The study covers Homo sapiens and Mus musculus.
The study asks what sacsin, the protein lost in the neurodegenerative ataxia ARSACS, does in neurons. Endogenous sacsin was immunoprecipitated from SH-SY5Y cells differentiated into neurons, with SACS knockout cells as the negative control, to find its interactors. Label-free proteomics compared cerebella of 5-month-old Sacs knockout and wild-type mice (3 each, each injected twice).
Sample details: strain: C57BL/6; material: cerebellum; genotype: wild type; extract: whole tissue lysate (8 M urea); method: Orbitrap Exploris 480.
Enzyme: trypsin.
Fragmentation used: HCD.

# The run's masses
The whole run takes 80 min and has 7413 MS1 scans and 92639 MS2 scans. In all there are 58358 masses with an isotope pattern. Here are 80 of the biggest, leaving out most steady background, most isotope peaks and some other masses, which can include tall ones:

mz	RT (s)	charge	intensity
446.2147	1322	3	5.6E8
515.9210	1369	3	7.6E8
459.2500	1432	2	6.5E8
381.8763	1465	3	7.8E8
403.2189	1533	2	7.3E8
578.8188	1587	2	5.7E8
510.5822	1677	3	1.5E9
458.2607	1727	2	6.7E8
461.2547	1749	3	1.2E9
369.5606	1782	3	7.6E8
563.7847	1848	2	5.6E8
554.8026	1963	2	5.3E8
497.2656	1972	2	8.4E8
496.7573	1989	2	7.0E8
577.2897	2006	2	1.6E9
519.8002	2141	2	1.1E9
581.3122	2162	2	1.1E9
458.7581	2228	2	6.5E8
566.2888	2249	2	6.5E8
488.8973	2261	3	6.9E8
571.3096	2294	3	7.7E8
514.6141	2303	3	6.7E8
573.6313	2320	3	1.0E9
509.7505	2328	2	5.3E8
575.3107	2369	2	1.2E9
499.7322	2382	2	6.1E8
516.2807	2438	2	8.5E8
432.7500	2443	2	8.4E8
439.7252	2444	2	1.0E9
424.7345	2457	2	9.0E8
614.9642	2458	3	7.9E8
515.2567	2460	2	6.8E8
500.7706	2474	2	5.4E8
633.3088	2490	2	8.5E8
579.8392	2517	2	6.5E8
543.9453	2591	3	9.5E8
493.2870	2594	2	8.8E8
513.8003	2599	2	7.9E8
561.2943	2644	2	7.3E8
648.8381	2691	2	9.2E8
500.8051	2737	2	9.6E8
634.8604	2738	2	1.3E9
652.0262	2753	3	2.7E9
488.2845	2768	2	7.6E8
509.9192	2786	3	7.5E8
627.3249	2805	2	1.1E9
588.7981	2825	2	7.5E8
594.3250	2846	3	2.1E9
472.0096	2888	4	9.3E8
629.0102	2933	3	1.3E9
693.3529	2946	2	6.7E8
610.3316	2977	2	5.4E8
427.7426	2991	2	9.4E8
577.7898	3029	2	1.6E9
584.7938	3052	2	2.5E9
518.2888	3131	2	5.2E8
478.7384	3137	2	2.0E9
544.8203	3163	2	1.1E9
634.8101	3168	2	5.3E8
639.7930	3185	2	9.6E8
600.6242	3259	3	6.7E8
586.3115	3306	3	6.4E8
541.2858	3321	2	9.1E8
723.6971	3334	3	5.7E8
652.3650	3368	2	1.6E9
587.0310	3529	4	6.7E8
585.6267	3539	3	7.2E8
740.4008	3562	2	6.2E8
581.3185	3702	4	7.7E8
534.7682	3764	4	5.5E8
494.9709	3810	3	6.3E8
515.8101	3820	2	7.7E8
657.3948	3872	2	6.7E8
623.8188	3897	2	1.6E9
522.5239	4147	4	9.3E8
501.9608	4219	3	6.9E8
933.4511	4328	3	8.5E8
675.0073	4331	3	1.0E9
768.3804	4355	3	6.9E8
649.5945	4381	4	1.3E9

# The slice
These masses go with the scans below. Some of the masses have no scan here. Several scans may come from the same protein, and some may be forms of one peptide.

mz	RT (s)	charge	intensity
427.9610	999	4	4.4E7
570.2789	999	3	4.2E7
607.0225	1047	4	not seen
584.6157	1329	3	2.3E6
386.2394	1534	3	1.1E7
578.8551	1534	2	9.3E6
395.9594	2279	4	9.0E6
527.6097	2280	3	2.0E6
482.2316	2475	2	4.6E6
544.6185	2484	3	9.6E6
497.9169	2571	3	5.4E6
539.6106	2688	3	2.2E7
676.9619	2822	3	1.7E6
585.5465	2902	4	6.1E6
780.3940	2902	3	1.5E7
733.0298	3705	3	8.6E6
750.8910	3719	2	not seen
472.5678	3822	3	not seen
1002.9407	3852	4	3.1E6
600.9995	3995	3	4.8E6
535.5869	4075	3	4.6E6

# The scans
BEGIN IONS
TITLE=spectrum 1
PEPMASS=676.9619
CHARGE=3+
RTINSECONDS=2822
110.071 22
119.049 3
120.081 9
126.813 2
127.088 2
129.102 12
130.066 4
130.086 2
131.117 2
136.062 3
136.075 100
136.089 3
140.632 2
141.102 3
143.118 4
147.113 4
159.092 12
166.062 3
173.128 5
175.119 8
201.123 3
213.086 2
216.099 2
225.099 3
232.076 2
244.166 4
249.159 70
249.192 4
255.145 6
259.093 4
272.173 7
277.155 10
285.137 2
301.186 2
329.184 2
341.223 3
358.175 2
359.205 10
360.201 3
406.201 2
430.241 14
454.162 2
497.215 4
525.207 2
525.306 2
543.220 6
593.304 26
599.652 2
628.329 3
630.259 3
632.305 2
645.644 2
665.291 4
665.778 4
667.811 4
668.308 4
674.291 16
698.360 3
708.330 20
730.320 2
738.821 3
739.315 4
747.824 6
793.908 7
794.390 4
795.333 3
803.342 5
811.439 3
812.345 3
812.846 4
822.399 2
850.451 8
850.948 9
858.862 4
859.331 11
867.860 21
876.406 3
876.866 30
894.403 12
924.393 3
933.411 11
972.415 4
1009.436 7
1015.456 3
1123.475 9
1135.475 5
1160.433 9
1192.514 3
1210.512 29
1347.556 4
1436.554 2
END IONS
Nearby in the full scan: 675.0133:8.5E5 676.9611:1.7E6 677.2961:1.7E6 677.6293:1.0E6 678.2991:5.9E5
Annotated peaks:
175.119,y(1)
272.173,y(2)
359.205,y(3)
430.241,y(4)
593.304,y(5)
708.330,y(6)
894.403,y(7)
1009.436,y(8)
1123.475,y(9)
1210.512,y(10)
1347.556,y(11)
674.291,y(11)(2+)
747.824,y(12)(2+)
812.345,y(13)(2+)
876.866,y(14)(2+)
933.411,y(15)(2+)
277.155,b(2)
406.201,b(3)
1135.475,b(9)
255.145,y(2)-17
876.406,y(7)-18
1192.514,y(10)-18
665.291,y(11)-18(2+)
665.778,y(11)-17(2+)
738.821,y(12)-18(2+)
739.315,y(12)-17(2+)
803.342,y(13)-18(2+)
867.860,y(14)-18(2+)
924.393,y(15)-18(2+)
249.159,a(2)
225.099,int HS
259.093,int EE
285.137,int FH
543.220,int EEFH
110.071,imm H
120.081,imm F
136.075,imm Y
159.092,imm W
812.846,y(13)(2+) iso1
Possible identities:
  YIEEFHSNDWDYASPR: confident
Protein: Microtubule cross-linking factor 1 (Mtcl1, Q3UHU5)

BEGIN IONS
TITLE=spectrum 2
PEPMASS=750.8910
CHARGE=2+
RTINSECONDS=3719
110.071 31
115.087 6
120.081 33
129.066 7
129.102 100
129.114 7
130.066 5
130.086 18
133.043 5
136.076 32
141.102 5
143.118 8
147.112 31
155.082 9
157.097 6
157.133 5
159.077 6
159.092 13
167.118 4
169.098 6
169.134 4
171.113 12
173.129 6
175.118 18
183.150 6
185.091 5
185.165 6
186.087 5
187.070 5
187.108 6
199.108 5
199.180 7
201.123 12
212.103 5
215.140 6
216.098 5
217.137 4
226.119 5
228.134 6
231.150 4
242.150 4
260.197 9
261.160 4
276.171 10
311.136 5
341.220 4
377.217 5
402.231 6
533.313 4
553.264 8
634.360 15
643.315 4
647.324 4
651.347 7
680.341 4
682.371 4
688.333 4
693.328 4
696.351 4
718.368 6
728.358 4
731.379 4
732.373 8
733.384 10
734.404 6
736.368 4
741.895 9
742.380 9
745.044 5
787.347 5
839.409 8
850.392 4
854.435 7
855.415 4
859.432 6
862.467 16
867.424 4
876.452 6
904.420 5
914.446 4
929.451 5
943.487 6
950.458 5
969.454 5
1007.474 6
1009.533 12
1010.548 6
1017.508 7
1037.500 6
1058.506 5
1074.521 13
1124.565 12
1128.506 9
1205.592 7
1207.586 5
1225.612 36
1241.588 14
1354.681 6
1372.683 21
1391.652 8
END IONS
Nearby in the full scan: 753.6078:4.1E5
Annotated peaks:
147.112,y(1)
260.197,y(2)
533.313,y(4)
634.360,y(5)
862.467,y(7)
1009.533,y(8)
1124.565,y(9)
1225.612,y(10)
1372.683,y(11)
276.171,b(2)
377.217,b(3)
867.424,b(7)
1128.506,b(9)
1241.588,b(10)
1354.681,b(11)
129.102,y(1)-18
130.086,y(1)-17
731.379,y(6)-18
850.392,b(7)-17
950.458,b(8)-18
742.380,precursor-17(2+)
120.081,imm F
133.043,imm C(cam)
Possible identities:
  KFTDFIDTC(cam)LIK: confident
Protein: Misshapen-like kinase 1 (Mink1, Q9JM52)

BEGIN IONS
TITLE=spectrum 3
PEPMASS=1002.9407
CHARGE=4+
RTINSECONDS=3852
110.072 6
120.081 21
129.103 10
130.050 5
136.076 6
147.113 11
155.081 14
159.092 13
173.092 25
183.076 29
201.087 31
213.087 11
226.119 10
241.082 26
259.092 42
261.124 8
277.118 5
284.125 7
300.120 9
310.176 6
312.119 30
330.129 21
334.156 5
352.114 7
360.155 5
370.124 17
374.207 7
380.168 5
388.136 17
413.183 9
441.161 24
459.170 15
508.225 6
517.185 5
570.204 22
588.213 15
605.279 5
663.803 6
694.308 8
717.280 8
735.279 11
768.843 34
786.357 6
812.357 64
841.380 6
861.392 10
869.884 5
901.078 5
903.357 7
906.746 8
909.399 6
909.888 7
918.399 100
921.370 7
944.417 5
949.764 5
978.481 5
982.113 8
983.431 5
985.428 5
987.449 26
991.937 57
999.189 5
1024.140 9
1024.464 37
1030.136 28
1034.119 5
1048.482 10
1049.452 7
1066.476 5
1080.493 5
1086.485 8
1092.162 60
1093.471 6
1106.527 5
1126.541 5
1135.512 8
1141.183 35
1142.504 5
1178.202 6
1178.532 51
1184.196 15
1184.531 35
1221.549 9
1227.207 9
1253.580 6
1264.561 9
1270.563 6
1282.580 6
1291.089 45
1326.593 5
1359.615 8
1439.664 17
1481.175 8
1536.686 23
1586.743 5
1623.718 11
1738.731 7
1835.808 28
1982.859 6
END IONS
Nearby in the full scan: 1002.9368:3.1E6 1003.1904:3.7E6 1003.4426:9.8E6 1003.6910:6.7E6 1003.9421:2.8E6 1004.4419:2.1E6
Annotated peaks:
147.113,y(1)
310.176,y(2)
413.183,y(3)
861.392,y(6)
1536.686,y(13)
768.843,y(13)(2+)
1623.718,y(14)
812.357,y(14)(2+)
1738.731,y(15)
869.884,y(15)(2+)
1835.808,y(16)
918.399,y(16)(2+)
1982.859,y(17)
991.937,y(17)(2+)
1048.482,y(18)(2+)
1178.532,y(20)(2+)
1291.089,y(22)(2+)
1359.615,y(23)(2+)
906.746,y(23)(3+)
987.449,y(25)(3+)
1030.136,y(26)(3+)
1092.162,y(27)(3+)
1141.183,y(28)(3+)
1184.196,y(29)(3+)
1227.207,y(30)(3+)
201.087,b(2)
330.129,b(3)
459.170,b(4)
588.213,b(5)
735.279,b(6)
921.370,b(7)
129.103,y(1)-18
909.399,y(16)-18(2+)
909.888,y(16)-17(2+)
983.431,y(17)-17(2+)
1282.580,y(22)-17(2+)
183.076,b(2)-18
312.119,b(3)-18
441.161,b(4)-18
570.204,b(5)-18
717.280,b(6)-18
903.357,b(7)-18
1184.531,b(19)-18(2+)
173.092,a(2)
155.081,int PG
213.087,int PD
226.119,int PQ
241.082,int EE-18
259.092,int EE
261.124,int PY
277.118,int EF
300.120,int PDS
334.156,int FW
360.155,int FPD
370.124,int EEE-18
374.207,int PYI
380.168,int NQH
388.136,int EEE
508.225,int QNQH
110.072,imm H
120.081,imm F
136.076,imm Y
159.092,imm W
Possible identities:
  EAEEEFWQNQHPQPYIFPDSPGGTSFERYECYK: confident
Protein: NADH dehydrogenase [ubiquinone] 1 beta subcomplex subunit 9 (Ndufb9, Q9CQJ8)

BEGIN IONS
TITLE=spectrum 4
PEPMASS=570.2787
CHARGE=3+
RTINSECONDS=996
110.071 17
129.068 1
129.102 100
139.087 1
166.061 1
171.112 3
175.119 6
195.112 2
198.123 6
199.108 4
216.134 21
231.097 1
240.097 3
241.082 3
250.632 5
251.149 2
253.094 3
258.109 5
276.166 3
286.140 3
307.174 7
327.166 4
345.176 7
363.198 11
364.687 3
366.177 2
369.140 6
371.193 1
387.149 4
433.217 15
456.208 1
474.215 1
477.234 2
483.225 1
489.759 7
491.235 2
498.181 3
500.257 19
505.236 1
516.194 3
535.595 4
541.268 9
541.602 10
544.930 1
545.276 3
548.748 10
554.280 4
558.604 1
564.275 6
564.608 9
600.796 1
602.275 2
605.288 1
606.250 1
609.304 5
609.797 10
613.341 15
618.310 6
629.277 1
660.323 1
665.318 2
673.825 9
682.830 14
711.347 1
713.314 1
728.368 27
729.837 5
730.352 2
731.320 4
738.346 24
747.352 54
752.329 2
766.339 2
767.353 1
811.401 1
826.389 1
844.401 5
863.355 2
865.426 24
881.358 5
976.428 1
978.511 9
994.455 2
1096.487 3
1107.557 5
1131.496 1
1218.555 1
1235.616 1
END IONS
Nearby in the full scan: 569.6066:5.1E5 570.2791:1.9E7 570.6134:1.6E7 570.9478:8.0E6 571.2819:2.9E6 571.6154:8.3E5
Annotated peaks:
175.119,y(1)
276.166,y(2)
363.198,y(3)
500.257,y(4)
250.632,y(4)(2+)
613.341,y(5)
307.174,y(5)(2+)
728.368,y(6)
364.687,y(6)(2+)
865.426,y(7)
433.217,y(7)(2+)
978.511,y(8)
489.759,y(8)(2+)
1107.557,y(9)
554.280,y(9)(2+)
1235.616,y(10)
618.310,y(10)(2+)
682.830,y(11)(2+)
747.352,y(12)(2+)
811.401,y(13)(2+)
541.268,y(13)(3+)
216.134,b(2)
345.176,b(3)
474.215,b(4)
602.275,b(5)
731.320,b(6)
844.401,b(7)
491.235,b(8)(2+)
1096.487,b(9)
548.748,b(9)(2+)
605.288,b(10)(2+)
673.825,b(11)(2+)
483.225,y(4)-17
711.347,y(6)-17
545.276,y(9)-18(2+)
609.304,y(10)-18(2+)
609.797,y(10)-17(2+)
738.346,y(12)-18(2+)
198.123,b(2)-18
199.108,b(2)-17
327.166,b(3)-18
456.208,b(4)-18
713.314,b(6)-18
826.389,b(7)-18
564.275,precursor-18(3+)
564.608,precursor-17(3+)
240.097,int EQ-18
251.149,int LH
253.094,int HD
258.109,int EQ
366.177,int LHD
369.140,int EEQ-18
371.193,int QEL
387.149,int EEQ
516.194,int EEQE
110.071,imm H
541.602,y(13)(3+) iso1
Possible identities:
  SKEEQELHDIHSTR: confident
Protein: Neuronal membrane glycoprotein M6-a (Gpm6a, P35802)

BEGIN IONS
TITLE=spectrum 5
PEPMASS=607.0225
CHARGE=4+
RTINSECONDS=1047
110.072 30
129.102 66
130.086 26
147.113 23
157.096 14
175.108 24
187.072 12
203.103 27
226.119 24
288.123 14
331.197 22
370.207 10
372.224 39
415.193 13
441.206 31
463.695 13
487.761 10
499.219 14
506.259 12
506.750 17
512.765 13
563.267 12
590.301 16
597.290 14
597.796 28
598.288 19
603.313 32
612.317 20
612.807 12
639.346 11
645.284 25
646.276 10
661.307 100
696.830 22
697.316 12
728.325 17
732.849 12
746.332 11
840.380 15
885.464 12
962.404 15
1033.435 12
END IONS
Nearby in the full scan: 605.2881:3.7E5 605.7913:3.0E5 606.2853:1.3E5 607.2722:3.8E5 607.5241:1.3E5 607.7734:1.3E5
Annotated peaks:
147.113,y(1)
331.197,y(3)
885.464,y(8)
661.307,y(12)(2+)
441.206,y(12)(3+)
696.830,y(13)(2+)
840.380,y(16)(2+)
645.284,b(7)
746.332,b(8)
962.404,b(10)
1033.435,b(11)
129.102,y(1)-18
130.086,y(1)-17
157.096,y(3)-18(2+)
612.317,y(12)-98(2+)
728.325,b(8)-18
415.193,b(9)-18(2+)
175.108,int TT-28
187.072,int EG
203.103,int TT
Possible identities:
  KEGDGSATTDAAPATS(ph)PKAEEPSK: leaning
  KEGDGSATTDAAPAT(ph)SPKAEEPSK: doubtful
Protein: Neuromodulin (Gap43, P06837)

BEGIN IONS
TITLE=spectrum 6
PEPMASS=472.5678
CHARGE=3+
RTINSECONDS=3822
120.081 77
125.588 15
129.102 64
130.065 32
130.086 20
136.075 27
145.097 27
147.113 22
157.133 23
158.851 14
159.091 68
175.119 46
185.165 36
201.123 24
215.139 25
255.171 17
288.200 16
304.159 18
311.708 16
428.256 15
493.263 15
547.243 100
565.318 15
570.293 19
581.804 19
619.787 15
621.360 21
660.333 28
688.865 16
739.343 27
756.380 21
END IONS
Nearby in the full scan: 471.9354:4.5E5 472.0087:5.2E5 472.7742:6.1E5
Annotated peaks:
175.119,y(1)
304.159,y(2)
547.243,y(4)
660.333,y(5)
570.293,b(5)
756.380,b(6)
739.343,b(6)-17
159.091,imm W
Possible identities:
  QDVLNWLNEER: confident
Protein: Serine/threonine-protein phosphatase 6 regulatory subunit 3 (Ppp6r3, Q922D4)

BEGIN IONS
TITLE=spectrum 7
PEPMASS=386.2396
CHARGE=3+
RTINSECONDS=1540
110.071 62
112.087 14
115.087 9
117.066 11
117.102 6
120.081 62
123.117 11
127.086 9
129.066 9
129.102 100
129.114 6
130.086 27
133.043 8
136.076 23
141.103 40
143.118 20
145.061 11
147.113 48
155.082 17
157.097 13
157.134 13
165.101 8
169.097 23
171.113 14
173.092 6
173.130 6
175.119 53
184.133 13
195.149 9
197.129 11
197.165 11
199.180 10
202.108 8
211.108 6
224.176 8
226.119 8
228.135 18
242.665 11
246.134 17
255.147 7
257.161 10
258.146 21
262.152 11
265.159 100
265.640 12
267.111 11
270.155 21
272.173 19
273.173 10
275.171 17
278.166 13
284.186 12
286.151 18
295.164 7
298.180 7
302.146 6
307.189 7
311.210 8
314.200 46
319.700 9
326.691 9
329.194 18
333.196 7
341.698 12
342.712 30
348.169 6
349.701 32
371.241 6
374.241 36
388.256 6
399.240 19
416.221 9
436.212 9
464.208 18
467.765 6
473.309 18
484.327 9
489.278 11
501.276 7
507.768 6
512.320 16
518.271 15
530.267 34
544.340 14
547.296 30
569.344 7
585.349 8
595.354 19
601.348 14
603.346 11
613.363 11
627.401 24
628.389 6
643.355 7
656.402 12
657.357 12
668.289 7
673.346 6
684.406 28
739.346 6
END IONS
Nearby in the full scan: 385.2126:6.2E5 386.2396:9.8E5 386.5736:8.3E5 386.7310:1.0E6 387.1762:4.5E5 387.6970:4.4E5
Annotated peaks:
147.113,y(1)
275.171,y(2)
374.241,y(3)
473.309,y(4)
544.340,y(5)
399.240,b(3)
512.320,b(4)
613.363,b(5)
307.189,b(5)(2+)
684.406,b(6)
129.102,y(1)-18
130.086,y(1)-17
257.161,y(2)-18
258.146,y(2)-17
314.200,y(6)-18(2+)
127.086,b(2)-17(2+)
595.354,b(5)-18
298.180,b(5)-18(2+)
371.241,a(3)
484.327,a(4)
112.087,imm R-17
129.114,imm R
Possible identities:
  IRELTAVVQK: confident
Protein: Small ribosomal subunit protein uS3 (Rps3, P62908)

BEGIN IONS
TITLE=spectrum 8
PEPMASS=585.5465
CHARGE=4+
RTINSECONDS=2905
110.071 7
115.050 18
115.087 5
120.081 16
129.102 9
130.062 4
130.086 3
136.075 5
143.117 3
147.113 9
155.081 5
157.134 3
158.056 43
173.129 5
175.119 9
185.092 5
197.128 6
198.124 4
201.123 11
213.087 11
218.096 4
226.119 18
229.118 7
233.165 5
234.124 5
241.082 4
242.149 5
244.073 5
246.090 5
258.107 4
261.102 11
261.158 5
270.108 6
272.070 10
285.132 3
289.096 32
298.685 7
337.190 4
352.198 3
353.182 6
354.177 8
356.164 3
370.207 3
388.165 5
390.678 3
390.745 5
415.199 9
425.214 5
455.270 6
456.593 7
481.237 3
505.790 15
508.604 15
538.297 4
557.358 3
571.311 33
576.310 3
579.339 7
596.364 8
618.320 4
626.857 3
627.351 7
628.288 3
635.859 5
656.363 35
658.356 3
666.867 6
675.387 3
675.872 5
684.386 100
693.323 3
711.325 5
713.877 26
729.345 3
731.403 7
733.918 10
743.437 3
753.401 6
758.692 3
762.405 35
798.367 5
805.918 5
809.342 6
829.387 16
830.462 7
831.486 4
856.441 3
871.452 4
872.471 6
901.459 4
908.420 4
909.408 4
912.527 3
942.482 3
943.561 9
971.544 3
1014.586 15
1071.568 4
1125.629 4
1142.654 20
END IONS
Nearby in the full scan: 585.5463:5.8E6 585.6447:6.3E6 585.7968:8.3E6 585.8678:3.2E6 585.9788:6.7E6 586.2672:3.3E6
Annotated peaks:
175.119,y(1)
596.364,y(5)
298.685,y(5)(2+)
390.745,y(7)(2+)
455.270,y(8)(2+)
505.790,y(9)(2+)
571.311,y(10)(2+)
656.363,y(12)(2+)
713.877,y(13)(2+)
762.405,y(14)(2+)
508.604,y(14)(3+)
805.918,y(15)(2+)
856.441,y(16)(2+)
242.149,b(2)
370.207,b(3)
628.288,b(5)
729.345,b(6)
579.339,y(5)-17
753.401,y(14)-18(2+)
352.198,b(3)-18
353.182,b(3)-17
481.237,b(4)-18
711.325,b(6)-18
798.367,b(7)-18
270.108,int PDG
Possible identities:
  QLQEETSPDGIMTEALPPARR: confident
Protein: NADH dehydrogenase [ubiquinone] 1 beta subcomplex subunit 9 (Ndufb9, Q9CQJ8)

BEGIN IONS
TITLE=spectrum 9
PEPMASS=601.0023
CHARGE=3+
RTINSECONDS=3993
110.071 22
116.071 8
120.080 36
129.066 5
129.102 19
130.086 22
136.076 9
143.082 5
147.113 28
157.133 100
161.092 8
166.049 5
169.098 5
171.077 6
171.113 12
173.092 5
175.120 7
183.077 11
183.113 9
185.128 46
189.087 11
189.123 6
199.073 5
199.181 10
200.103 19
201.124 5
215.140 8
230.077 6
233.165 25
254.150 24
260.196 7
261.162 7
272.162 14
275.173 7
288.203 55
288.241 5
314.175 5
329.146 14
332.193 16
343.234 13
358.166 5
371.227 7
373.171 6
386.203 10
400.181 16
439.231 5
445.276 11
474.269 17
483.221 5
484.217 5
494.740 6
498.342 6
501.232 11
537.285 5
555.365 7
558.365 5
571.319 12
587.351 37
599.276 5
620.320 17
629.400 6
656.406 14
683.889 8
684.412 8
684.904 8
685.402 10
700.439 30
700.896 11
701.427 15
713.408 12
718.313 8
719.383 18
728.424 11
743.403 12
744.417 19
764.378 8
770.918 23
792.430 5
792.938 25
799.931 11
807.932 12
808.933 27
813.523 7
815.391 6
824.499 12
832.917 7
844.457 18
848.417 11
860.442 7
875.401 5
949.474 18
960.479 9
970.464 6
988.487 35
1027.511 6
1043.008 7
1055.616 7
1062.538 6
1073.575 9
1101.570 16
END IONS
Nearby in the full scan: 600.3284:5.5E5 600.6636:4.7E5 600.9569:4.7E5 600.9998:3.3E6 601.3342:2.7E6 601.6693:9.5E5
Annotated peaks:
175.120,y(1)
288.203,y(2)
474.269,y(4)
587.351,y(5)
700.439,y(6)
813.523,y(7)
1055.616,y(10)
713.408,y(13)(2+)
770.918,y(14)(2+)
844.457,y(15)(2+)
261.162,b(2)
860.442,b(8)
988.487,b(9)
494.740,b(9)(2+)
1101.570,b(10)
386.203,y(3)-17
970.464,b(9)-18
233.165,a(2)
1073.575,a(10)
230.077,int N(deam)GG
120.080,imm F
Possible identities:
  IFDVRN(deam)GGQILIADLR: fairly confident
Protein: Protein SEC13 homolog (Sec13, Q9D1M0)

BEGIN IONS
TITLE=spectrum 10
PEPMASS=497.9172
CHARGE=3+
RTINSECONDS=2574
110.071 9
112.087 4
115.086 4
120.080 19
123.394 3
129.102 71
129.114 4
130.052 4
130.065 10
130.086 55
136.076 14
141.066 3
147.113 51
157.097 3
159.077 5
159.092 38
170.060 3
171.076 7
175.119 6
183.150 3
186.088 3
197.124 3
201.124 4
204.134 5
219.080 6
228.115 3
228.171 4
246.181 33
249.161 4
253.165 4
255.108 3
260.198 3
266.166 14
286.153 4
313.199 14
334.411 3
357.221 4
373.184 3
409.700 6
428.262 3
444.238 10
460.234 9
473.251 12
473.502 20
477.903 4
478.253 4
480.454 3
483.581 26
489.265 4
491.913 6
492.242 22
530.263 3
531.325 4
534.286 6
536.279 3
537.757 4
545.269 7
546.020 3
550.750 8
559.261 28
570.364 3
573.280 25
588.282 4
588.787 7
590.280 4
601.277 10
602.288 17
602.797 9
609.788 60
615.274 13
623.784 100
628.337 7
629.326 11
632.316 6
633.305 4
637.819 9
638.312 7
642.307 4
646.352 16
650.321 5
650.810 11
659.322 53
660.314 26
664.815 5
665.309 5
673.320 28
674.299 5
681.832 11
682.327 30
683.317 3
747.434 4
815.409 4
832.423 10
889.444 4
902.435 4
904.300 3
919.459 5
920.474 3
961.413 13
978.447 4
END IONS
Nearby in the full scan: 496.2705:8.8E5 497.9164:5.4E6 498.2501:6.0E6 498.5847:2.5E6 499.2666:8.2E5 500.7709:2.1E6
Annotated peaks:
147.113,y(1)
246.181,y(2)
531.325,y(4)
266.166,y(4)(2+)
646.352,y(5)
832.423,y(6)
919.459,y(7)
460.234,y(7)(2+)
590.280,y(9)(2+)
157.097,b(1)
313.199,b(2)
444.238,b(3)
573.280,b(4)
660.314,b(5)
961.413,b(7)
559.261,b(8)(2+)
623.784,b(9)(2+)
673.320,b(10)(2+)
130.086,y(1)-17
228.171,y(2)-18
628.337,y(5)-18
629.326,y(5)-17
815.409,y(6)-17
902.435,y(7)-17
659.322,y(10)-18(2+)
642.307,b(5)-18
550.750,b(8)-17(2+)
615.274,b(9)-17(2+)
129.102,a(1)
632.316,a(5)
491.913,precursor-18(3+)
492.242,precursor-17(3+)
286.153,int RE
112.087,imm R-17
129.114,imm R
159.092,imm W
Possible identities:
  (carb)-LRMESWDREVK: fairly confident
Protein: NADH dehydrogenase [ubiquinone] 1 beta subcomplex subunit 9 (Ndufb9, Q9CQJ8)

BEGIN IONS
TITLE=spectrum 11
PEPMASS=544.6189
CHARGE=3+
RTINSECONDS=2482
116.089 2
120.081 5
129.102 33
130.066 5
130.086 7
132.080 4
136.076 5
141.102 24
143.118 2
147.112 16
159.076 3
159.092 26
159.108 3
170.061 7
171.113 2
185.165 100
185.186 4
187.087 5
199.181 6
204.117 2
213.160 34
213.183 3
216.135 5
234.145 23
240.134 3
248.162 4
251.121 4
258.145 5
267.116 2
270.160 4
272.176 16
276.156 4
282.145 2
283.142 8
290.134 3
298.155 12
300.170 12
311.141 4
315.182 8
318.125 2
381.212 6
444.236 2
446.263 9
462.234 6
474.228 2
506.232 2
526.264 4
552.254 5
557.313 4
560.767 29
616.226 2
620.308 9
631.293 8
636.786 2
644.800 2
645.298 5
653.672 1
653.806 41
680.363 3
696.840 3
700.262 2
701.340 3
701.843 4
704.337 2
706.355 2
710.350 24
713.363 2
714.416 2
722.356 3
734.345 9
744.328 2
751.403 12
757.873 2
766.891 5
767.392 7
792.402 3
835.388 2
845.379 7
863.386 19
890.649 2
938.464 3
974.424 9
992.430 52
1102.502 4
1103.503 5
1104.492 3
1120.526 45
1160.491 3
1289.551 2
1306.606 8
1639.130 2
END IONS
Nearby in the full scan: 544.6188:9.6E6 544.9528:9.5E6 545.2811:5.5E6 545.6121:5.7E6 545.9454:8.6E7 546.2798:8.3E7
Annotated peaks:
147.112,y(1)
276.156,y(2)
462.234,y(3)
282.145,y(4)(2+)
620.308,y(5)
734.345,y(6)
863.386,y(7)
992.430,y(8)
1120.526,y(9)
560.767,y(9)(2+)
1306.606,y(10)
653.806,y(10)(2+)
710.350,y(11)(2+)
766.891,y(12)(2+)
213.160,b(2)
129.102,y(1)-18
130.086,y(1)-17
258.145,y(2)-18
130.066,y(2)-17(2+)
845.379,y(7)-18
974.424,y(8)-18
1103.503,y(9)-17
552.254,y(9)-17(2+)
644.800,y(10)-18(2+)
645.298,y(10)-17(2+)
701.340,y(11)-18(2+)
185.165,a(2)
159.076,int GT
272.176,int IW-28
300.170,int IW
315.182,int WK
159.092,imm W
701.843,y(11)-18(2+) iso1
767.392,y(12)(2+) iso1
Possible identities:
  VIIWKEENGTWEK: confident
Protein: Protein SEC13 homolog (Sec13, Q9D1M0)

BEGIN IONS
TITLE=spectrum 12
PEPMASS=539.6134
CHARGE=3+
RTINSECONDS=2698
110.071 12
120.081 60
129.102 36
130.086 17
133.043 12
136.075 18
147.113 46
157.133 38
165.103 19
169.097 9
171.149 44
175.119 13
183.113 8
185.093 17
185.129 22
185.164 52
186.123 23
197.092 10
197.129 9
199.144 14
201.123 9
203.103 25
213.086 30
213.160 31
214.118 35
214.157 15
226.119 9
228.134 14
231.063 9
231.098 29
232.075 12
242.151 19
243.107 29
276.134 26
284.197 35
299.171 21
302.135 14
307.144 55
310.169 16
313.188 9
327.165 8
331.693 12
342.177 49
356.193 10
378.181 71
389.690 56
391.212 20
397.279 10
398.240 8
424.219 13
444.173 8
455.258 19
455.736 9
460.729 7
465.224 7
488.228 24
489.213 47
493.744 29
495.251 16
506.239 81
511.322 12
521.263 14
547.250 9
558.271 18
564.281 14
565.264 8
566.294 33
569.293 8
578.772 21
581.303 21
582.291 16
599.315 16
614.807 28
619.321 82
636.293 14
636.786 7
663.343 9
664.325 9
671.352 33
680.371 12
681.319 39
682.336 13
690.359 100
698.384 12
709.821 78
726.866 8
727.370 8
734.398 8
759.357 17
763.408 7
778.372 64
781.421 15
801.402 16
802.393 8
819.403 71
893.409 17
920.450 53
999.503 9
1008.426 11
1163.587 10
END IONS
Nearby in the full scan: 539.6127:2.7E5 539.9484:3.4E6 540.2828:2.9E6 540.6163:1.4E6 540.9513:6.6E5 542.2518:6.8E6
Annotated peaks:
147.113,y(1)
424.219,y(3)
495.251,y(4)
566.294,y(5)
681.319,y(6)
778.372,y(7)
389.690,y(7)(2+)
213.160,b(2)
284.197,b(3)
397.279,b(4)
511.322,b(5)
129.102,y(1)-18
130.086,y(1)-17
185.164,a(2)
136.075,imm Y
Possible identities:
  VIAINVNDPDAANYK: confident
Protein: a variant or close relative of Inorganic pyrophosphatase (Ppa1, Q9D819)
Probably mixed in: VNQIGSVTEAIQAC(cam)K [z=3] - b(2) 214.118, y(2) 307.144, b(3) 342.177, y(3) 378.181, b(4) 455.258, y(4) 506.239, b(6) 599.315, y(5) 619.321, y(6) 690.359, b(7) 698.384, y(7) 819.403, y(8) 920.450, b(10) 999.503

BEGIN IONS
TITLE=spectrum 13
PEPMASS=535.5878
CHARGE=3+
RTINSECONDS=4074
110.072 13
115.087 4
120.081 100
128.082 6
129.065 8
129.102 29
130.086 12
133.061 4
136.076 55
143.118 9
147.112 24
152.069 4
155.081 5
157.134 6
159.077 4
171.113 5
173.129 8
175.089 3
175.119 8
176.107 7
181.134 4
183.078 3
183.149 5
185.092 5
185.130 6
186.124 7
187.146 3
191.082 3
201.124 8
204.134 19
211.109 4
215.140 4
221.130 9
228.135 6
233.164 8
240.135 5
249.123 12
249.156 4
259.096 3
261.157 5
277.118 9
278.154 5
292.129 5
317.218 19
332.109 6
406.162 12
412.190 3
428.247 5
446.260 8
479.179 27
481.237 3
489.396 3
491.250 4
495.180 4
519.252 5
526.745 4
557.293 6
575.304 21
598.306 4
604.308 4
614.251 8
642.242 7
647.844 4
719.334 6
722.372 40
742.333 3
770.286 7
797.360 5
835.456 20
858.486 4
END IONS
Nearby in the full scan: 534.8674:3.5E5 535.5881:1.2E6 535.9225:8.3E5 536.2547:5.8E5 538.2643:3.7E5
Annotated peaks:
147.112,y(1)
204.134,y(2)
317.218,y(3)
446.260,y(4)
575.304,y(5)
722.372,y(6)
835.456,y(7)
249.123,b(2)
479.179,b(4)
642.242,b(5)
129.102,y(1)-18
130.086,y(1)-17
186.124,y(2)-18
428.247,y(4)-18
557.293,y(5)-18
221.130,a(2)
143.118,int LG-28
171.113,int LG
277.118,int FE
292.129,int YQ
332.109,int TDD
406.162,int FEE
120.081,imm F
136.076,imm Y
Possible identities:
  FTDDYQLFEELGK: confident
Protein: Calcium/calmodulin-dependent protein kinase type II subunit gamma (Camk2g, Q923T9)

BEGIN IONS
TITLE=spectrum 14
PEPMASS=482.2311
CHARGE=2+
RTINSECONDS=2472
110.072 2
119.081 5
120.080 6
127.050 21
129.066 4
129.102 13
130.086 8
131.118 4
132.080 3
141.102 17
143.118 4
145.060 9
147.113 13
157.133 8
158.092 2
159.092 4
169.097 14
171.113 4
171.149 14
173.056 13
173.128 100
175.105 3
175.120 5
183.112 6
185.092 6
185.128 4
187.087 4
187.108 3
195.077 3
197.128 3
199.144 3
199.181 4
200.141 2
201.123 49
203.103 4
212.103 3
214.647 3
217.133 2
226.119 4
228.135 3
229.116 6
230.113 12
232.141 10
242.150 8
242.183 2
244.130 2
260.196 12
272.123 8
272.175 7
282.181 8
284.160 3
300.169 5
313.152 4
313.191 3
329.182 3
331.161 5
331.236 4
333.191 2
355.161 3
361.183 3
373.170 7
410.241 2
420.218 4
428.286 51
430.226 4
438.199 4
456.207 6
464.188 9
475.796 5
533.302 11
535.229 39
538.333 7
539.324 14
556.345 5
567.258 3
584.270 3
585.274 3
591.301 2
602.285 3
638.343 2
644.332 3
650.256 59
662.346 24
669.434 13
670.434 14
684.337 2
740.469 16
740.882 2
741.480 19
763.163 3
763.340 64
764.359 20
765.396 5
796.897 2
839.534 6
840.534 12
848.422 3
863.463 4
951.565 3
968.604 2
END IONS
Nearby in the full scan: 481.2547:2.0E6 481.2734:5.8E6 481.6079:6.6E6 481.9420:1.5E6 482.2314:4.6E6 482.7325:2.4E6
Annotated peaks:
175.120,y(1)
464.188,y(3)
650.256,y(5)
763.340,y(6)
201.123,b(2)
158.092,y(1)-17
373.170,y(6)-18(2+)
183.112,b(2)-18
173.128,a(2)
Possible identities:
  LSIGEEC(cam)R: leaning
Protein: AT-rich interactive domain-containing protein 5B (Arid5b, Q8BM75), if the peptide is right
Probably mixed in: GDVTTQVALQPALK [z=3] - y(1) 147.113, b(2) 173.056, y(2) 260.196, b(3) 272.123, y(3) 331.236, y(4) 428.286, y(5) 556.345, y(6) 669.434, y(7) 740.469, y(8) 839.534

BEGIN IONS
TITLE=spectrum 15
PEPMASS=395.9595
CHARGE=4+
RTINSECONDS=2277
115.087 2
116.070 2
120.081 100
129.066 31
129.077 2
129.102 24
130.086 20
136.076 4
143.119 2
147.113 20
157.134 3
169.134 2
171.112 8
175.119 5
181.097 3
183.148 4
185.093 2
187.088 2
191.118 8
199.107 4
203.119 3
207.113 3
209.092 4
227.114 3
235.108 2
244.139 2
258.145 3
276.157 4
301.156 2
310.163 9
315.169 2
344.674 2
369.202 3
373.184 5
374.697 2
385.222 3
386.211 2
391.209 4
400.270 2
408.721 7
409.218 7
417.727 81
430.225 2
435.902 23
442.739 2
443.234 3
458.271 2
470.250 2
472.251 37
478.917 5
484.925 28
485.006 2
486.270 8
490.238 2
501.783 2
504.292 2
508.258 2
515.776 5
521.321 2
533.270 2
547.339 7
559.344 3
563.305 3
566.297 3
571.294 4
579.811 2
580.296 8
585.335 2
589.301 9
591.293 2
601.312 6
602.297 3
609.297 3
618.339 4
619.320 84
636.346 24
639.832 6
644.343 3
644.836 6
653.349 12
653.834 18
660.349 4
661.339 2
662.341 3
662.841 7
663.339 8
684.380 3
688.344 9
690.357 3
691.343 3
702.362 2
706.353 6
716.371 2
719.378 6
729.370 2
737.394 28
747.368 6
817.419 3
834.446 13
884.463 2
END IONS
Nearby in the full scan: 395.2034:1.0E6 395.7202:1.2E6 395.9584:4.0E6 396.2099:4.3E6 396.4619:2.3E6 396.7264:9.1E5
Annotated peaks:
147.113,y(1)
276.157,y(2)
636.346,y(5)
737.394,y(6)
369.202,y(6)(2+)
834.446,y(7)
417.727,y(7)(2+)
484.925,y(12)(3+)
129.066,b(2)
747.368,b(7)
579.811,b(11)(2+)
653.349,b(12)(2+)
435.902,b(12)(3+)
478.917,b(13)(3+)
129.102,y(1)-18
130.086,y(1)-17
258.145,y(2)-18
618.339,y(5)-18
619.320,y(5)-17
310.163,y(5)-17(2+)
719.378,y(6)-18
817.419,y(7)-17
408.721,y(7)-18(2+)
409.218,y(7)-17(2+)
601.312,y(10)-17(2+)
729.370,b(7)-18
571.294,b(11)-17(2+)
644.343,b(12)-18(2+)
644.836,b(12)-17(2+)
171.112,int PT-28
181.097,int PT-18
199.107,int PT
207.113,int FS-28
235.108,int FS
244.139,int SR
385.222,int RLD
391.209,int FSR
472.251,int SRLD
490.238,int GRFE
504.292,int FSRL
688.344,int PTGRFE
120.081,imm F
Possible identities:
  GAFSRLDPTGRFEK: confident
Protein: 2,4-dienoyl-CoA reductase [(3E)-enoyl-CoA-producing], mitochondrial (Decr1, Q9CQ62)

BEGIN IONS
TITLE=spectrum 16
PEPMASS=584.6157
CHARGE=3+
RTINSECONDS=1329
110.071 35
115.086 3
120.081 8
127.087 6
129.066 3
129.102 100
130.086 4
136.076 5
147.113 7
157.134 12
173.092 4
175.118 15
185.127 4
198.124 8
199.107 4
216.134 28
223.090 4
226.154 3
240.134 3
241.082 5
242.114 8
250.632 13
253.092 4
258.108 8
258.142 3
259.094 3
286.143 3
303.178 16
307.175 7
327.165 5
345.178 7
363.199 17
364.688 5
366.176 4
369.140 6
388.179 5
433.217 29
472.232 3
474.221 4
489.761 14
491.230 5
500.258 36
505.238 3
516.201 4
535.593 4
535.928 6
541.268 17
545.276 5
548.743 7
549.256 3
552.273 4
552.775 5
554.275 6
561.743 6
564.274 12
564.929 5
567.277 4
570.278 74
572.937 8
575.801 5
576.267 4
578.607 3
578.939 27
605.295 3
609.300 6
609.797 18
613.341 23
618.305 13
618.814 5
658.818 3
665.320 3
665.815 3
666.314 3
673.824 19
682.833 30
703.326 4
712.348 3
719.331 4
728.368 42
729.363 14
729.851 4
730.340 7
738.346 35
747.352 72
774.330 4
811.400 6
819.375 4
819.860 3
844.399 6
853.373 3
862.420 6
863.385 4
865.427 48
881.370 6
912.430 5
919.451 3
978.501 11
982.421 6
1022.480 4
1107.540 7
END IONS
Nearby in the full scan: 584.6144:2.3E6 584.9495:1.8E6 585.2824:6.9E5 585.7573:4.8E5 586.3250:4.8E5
Compared with scan 4, the neutral mass is about 43.01 Da heavier. Recurring here: scan 4's y(8)(2+), y(9), y(9)(2+), y(10)(2+), y(11)(2+), y(12)(2+), y(13)(2+) and y(13)(3+). Moved by the same mass: that scan's b(3) to 388.179, b(6) to 774.330.
Annotated peaks:
175.118,y(1)
363.199,y(3)
500.258,y(4)
250.632,y(4)(2+)
613.341,y(5)
307.175,y(5)(2+)
728.368,y(6)
364.688,y(6)(2+)
865.427,y(7)
433.217,y(7)(2+)
978.501,y(8)
489.761,y(8)(2+)
1107.540,y(9)
554.275,y(9)(2+)
618.305,y(10)(2+)
682.833,y(11)(2+)
747.352,y(12)(2+)
811.400,y(13)(2+)
541.268,y(13)(3+)
388.179,b(3)
774.330,b(6)
545.276,y(9)-18(2+)
609.300,y(10)-18(2+)
609.797,y(10)-17(2+)
673.824,y(11)-18(2+)
738.346,y(12)-18(2+)
242.114,b(2)-17
561.743,b(9)-17(2+)
578.607,precursor-18(3+)
578.939,precursor-17(3+)
241.082,int EE-18
253.092,int HD
258.108,int EQ
259.094,int EE
366.176,int LHD
110.071,imm H
Possible identities:
  (carb)-SKEEQELHDIHSTR: leaning
Protein: Neuronal membrane glycoprotein M6-a (Gpm6a, P35802), if the peptide is right

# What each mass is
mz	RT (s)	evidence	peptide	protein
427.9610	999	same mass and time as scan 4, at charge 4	SKEEQELHDIHSTR	Gpm6a
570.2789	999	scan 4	SKEEQELHDIHSTR	Gpm6a
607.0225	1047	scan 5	KEGDGSATTDAAPATS(ph)PKAEEPSK (site uncertain)	Gap43
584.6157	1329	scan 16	(carb)-SKEEQELHDIHSTR (uncertain)	Gpm6a, if the peptide is right
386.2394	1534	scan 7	IRELTAVVQK	Rps3
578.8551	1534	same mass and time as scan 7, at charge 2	IRELTAVVQK	Rps3
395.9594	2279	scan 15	GAFSRLDPTGRFEK	Decr1
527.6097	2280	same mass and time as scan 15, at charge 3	GAFSRLDPTGRFEK	Decr1
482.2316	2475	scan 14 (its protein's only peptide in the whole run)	LSIGEEC(cam)R (uncertain)	Arid5b, if the peptide is right (rests on one peptide)
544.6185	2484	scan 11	VIIWKEENGTWEK	Sec13
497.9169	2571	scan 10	(carb)-LRMESWDREVK	Ndufb9
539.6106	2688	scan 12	VIAINVNDPDAANYK	a variant or close relative of Ppa1
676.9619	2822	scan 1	YIEEFHSNDWDYASPR	Mtcl1
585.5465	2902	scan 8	QLQEETSPDGIMTEALPPARR	Ndufb9
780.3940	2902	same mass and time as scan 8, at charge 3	QLQEETSPDGIMTEALPPARR	Ndufb9
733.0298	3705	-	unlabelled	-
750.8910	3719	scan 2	KFTDFIDTC(cam)LIK	Mink1
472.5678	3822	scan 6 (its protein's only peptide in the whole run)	QDVLNWLNEER	Ppp6r3 (rests on one peptide)
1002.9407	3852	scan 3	EAEEEFWQNQHPQPYIFPDSPGGTSFERYECYK	Ndufb9
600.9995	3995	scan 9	IFDVRN(deam)GGQILIADLR	Sec13
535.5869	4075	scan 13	FTDDYQLFEELGK	Camk2g

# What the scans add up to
- Scans 3, 8 and 10: 3 peptides of NADH dehydrogenase [ubiquinone] 1 beta subcomplex subunit 9 (Ndufb9, Q9CQJ8). These scans cover residues 66-98 and 128-159 of its 179 residues.
- Scans 9 and 11: 2 peptides of Protein SEC13 homolog (Sec13, Q9D1M0). These scans cover residues 39-54 and 83-95 of its 322 residues.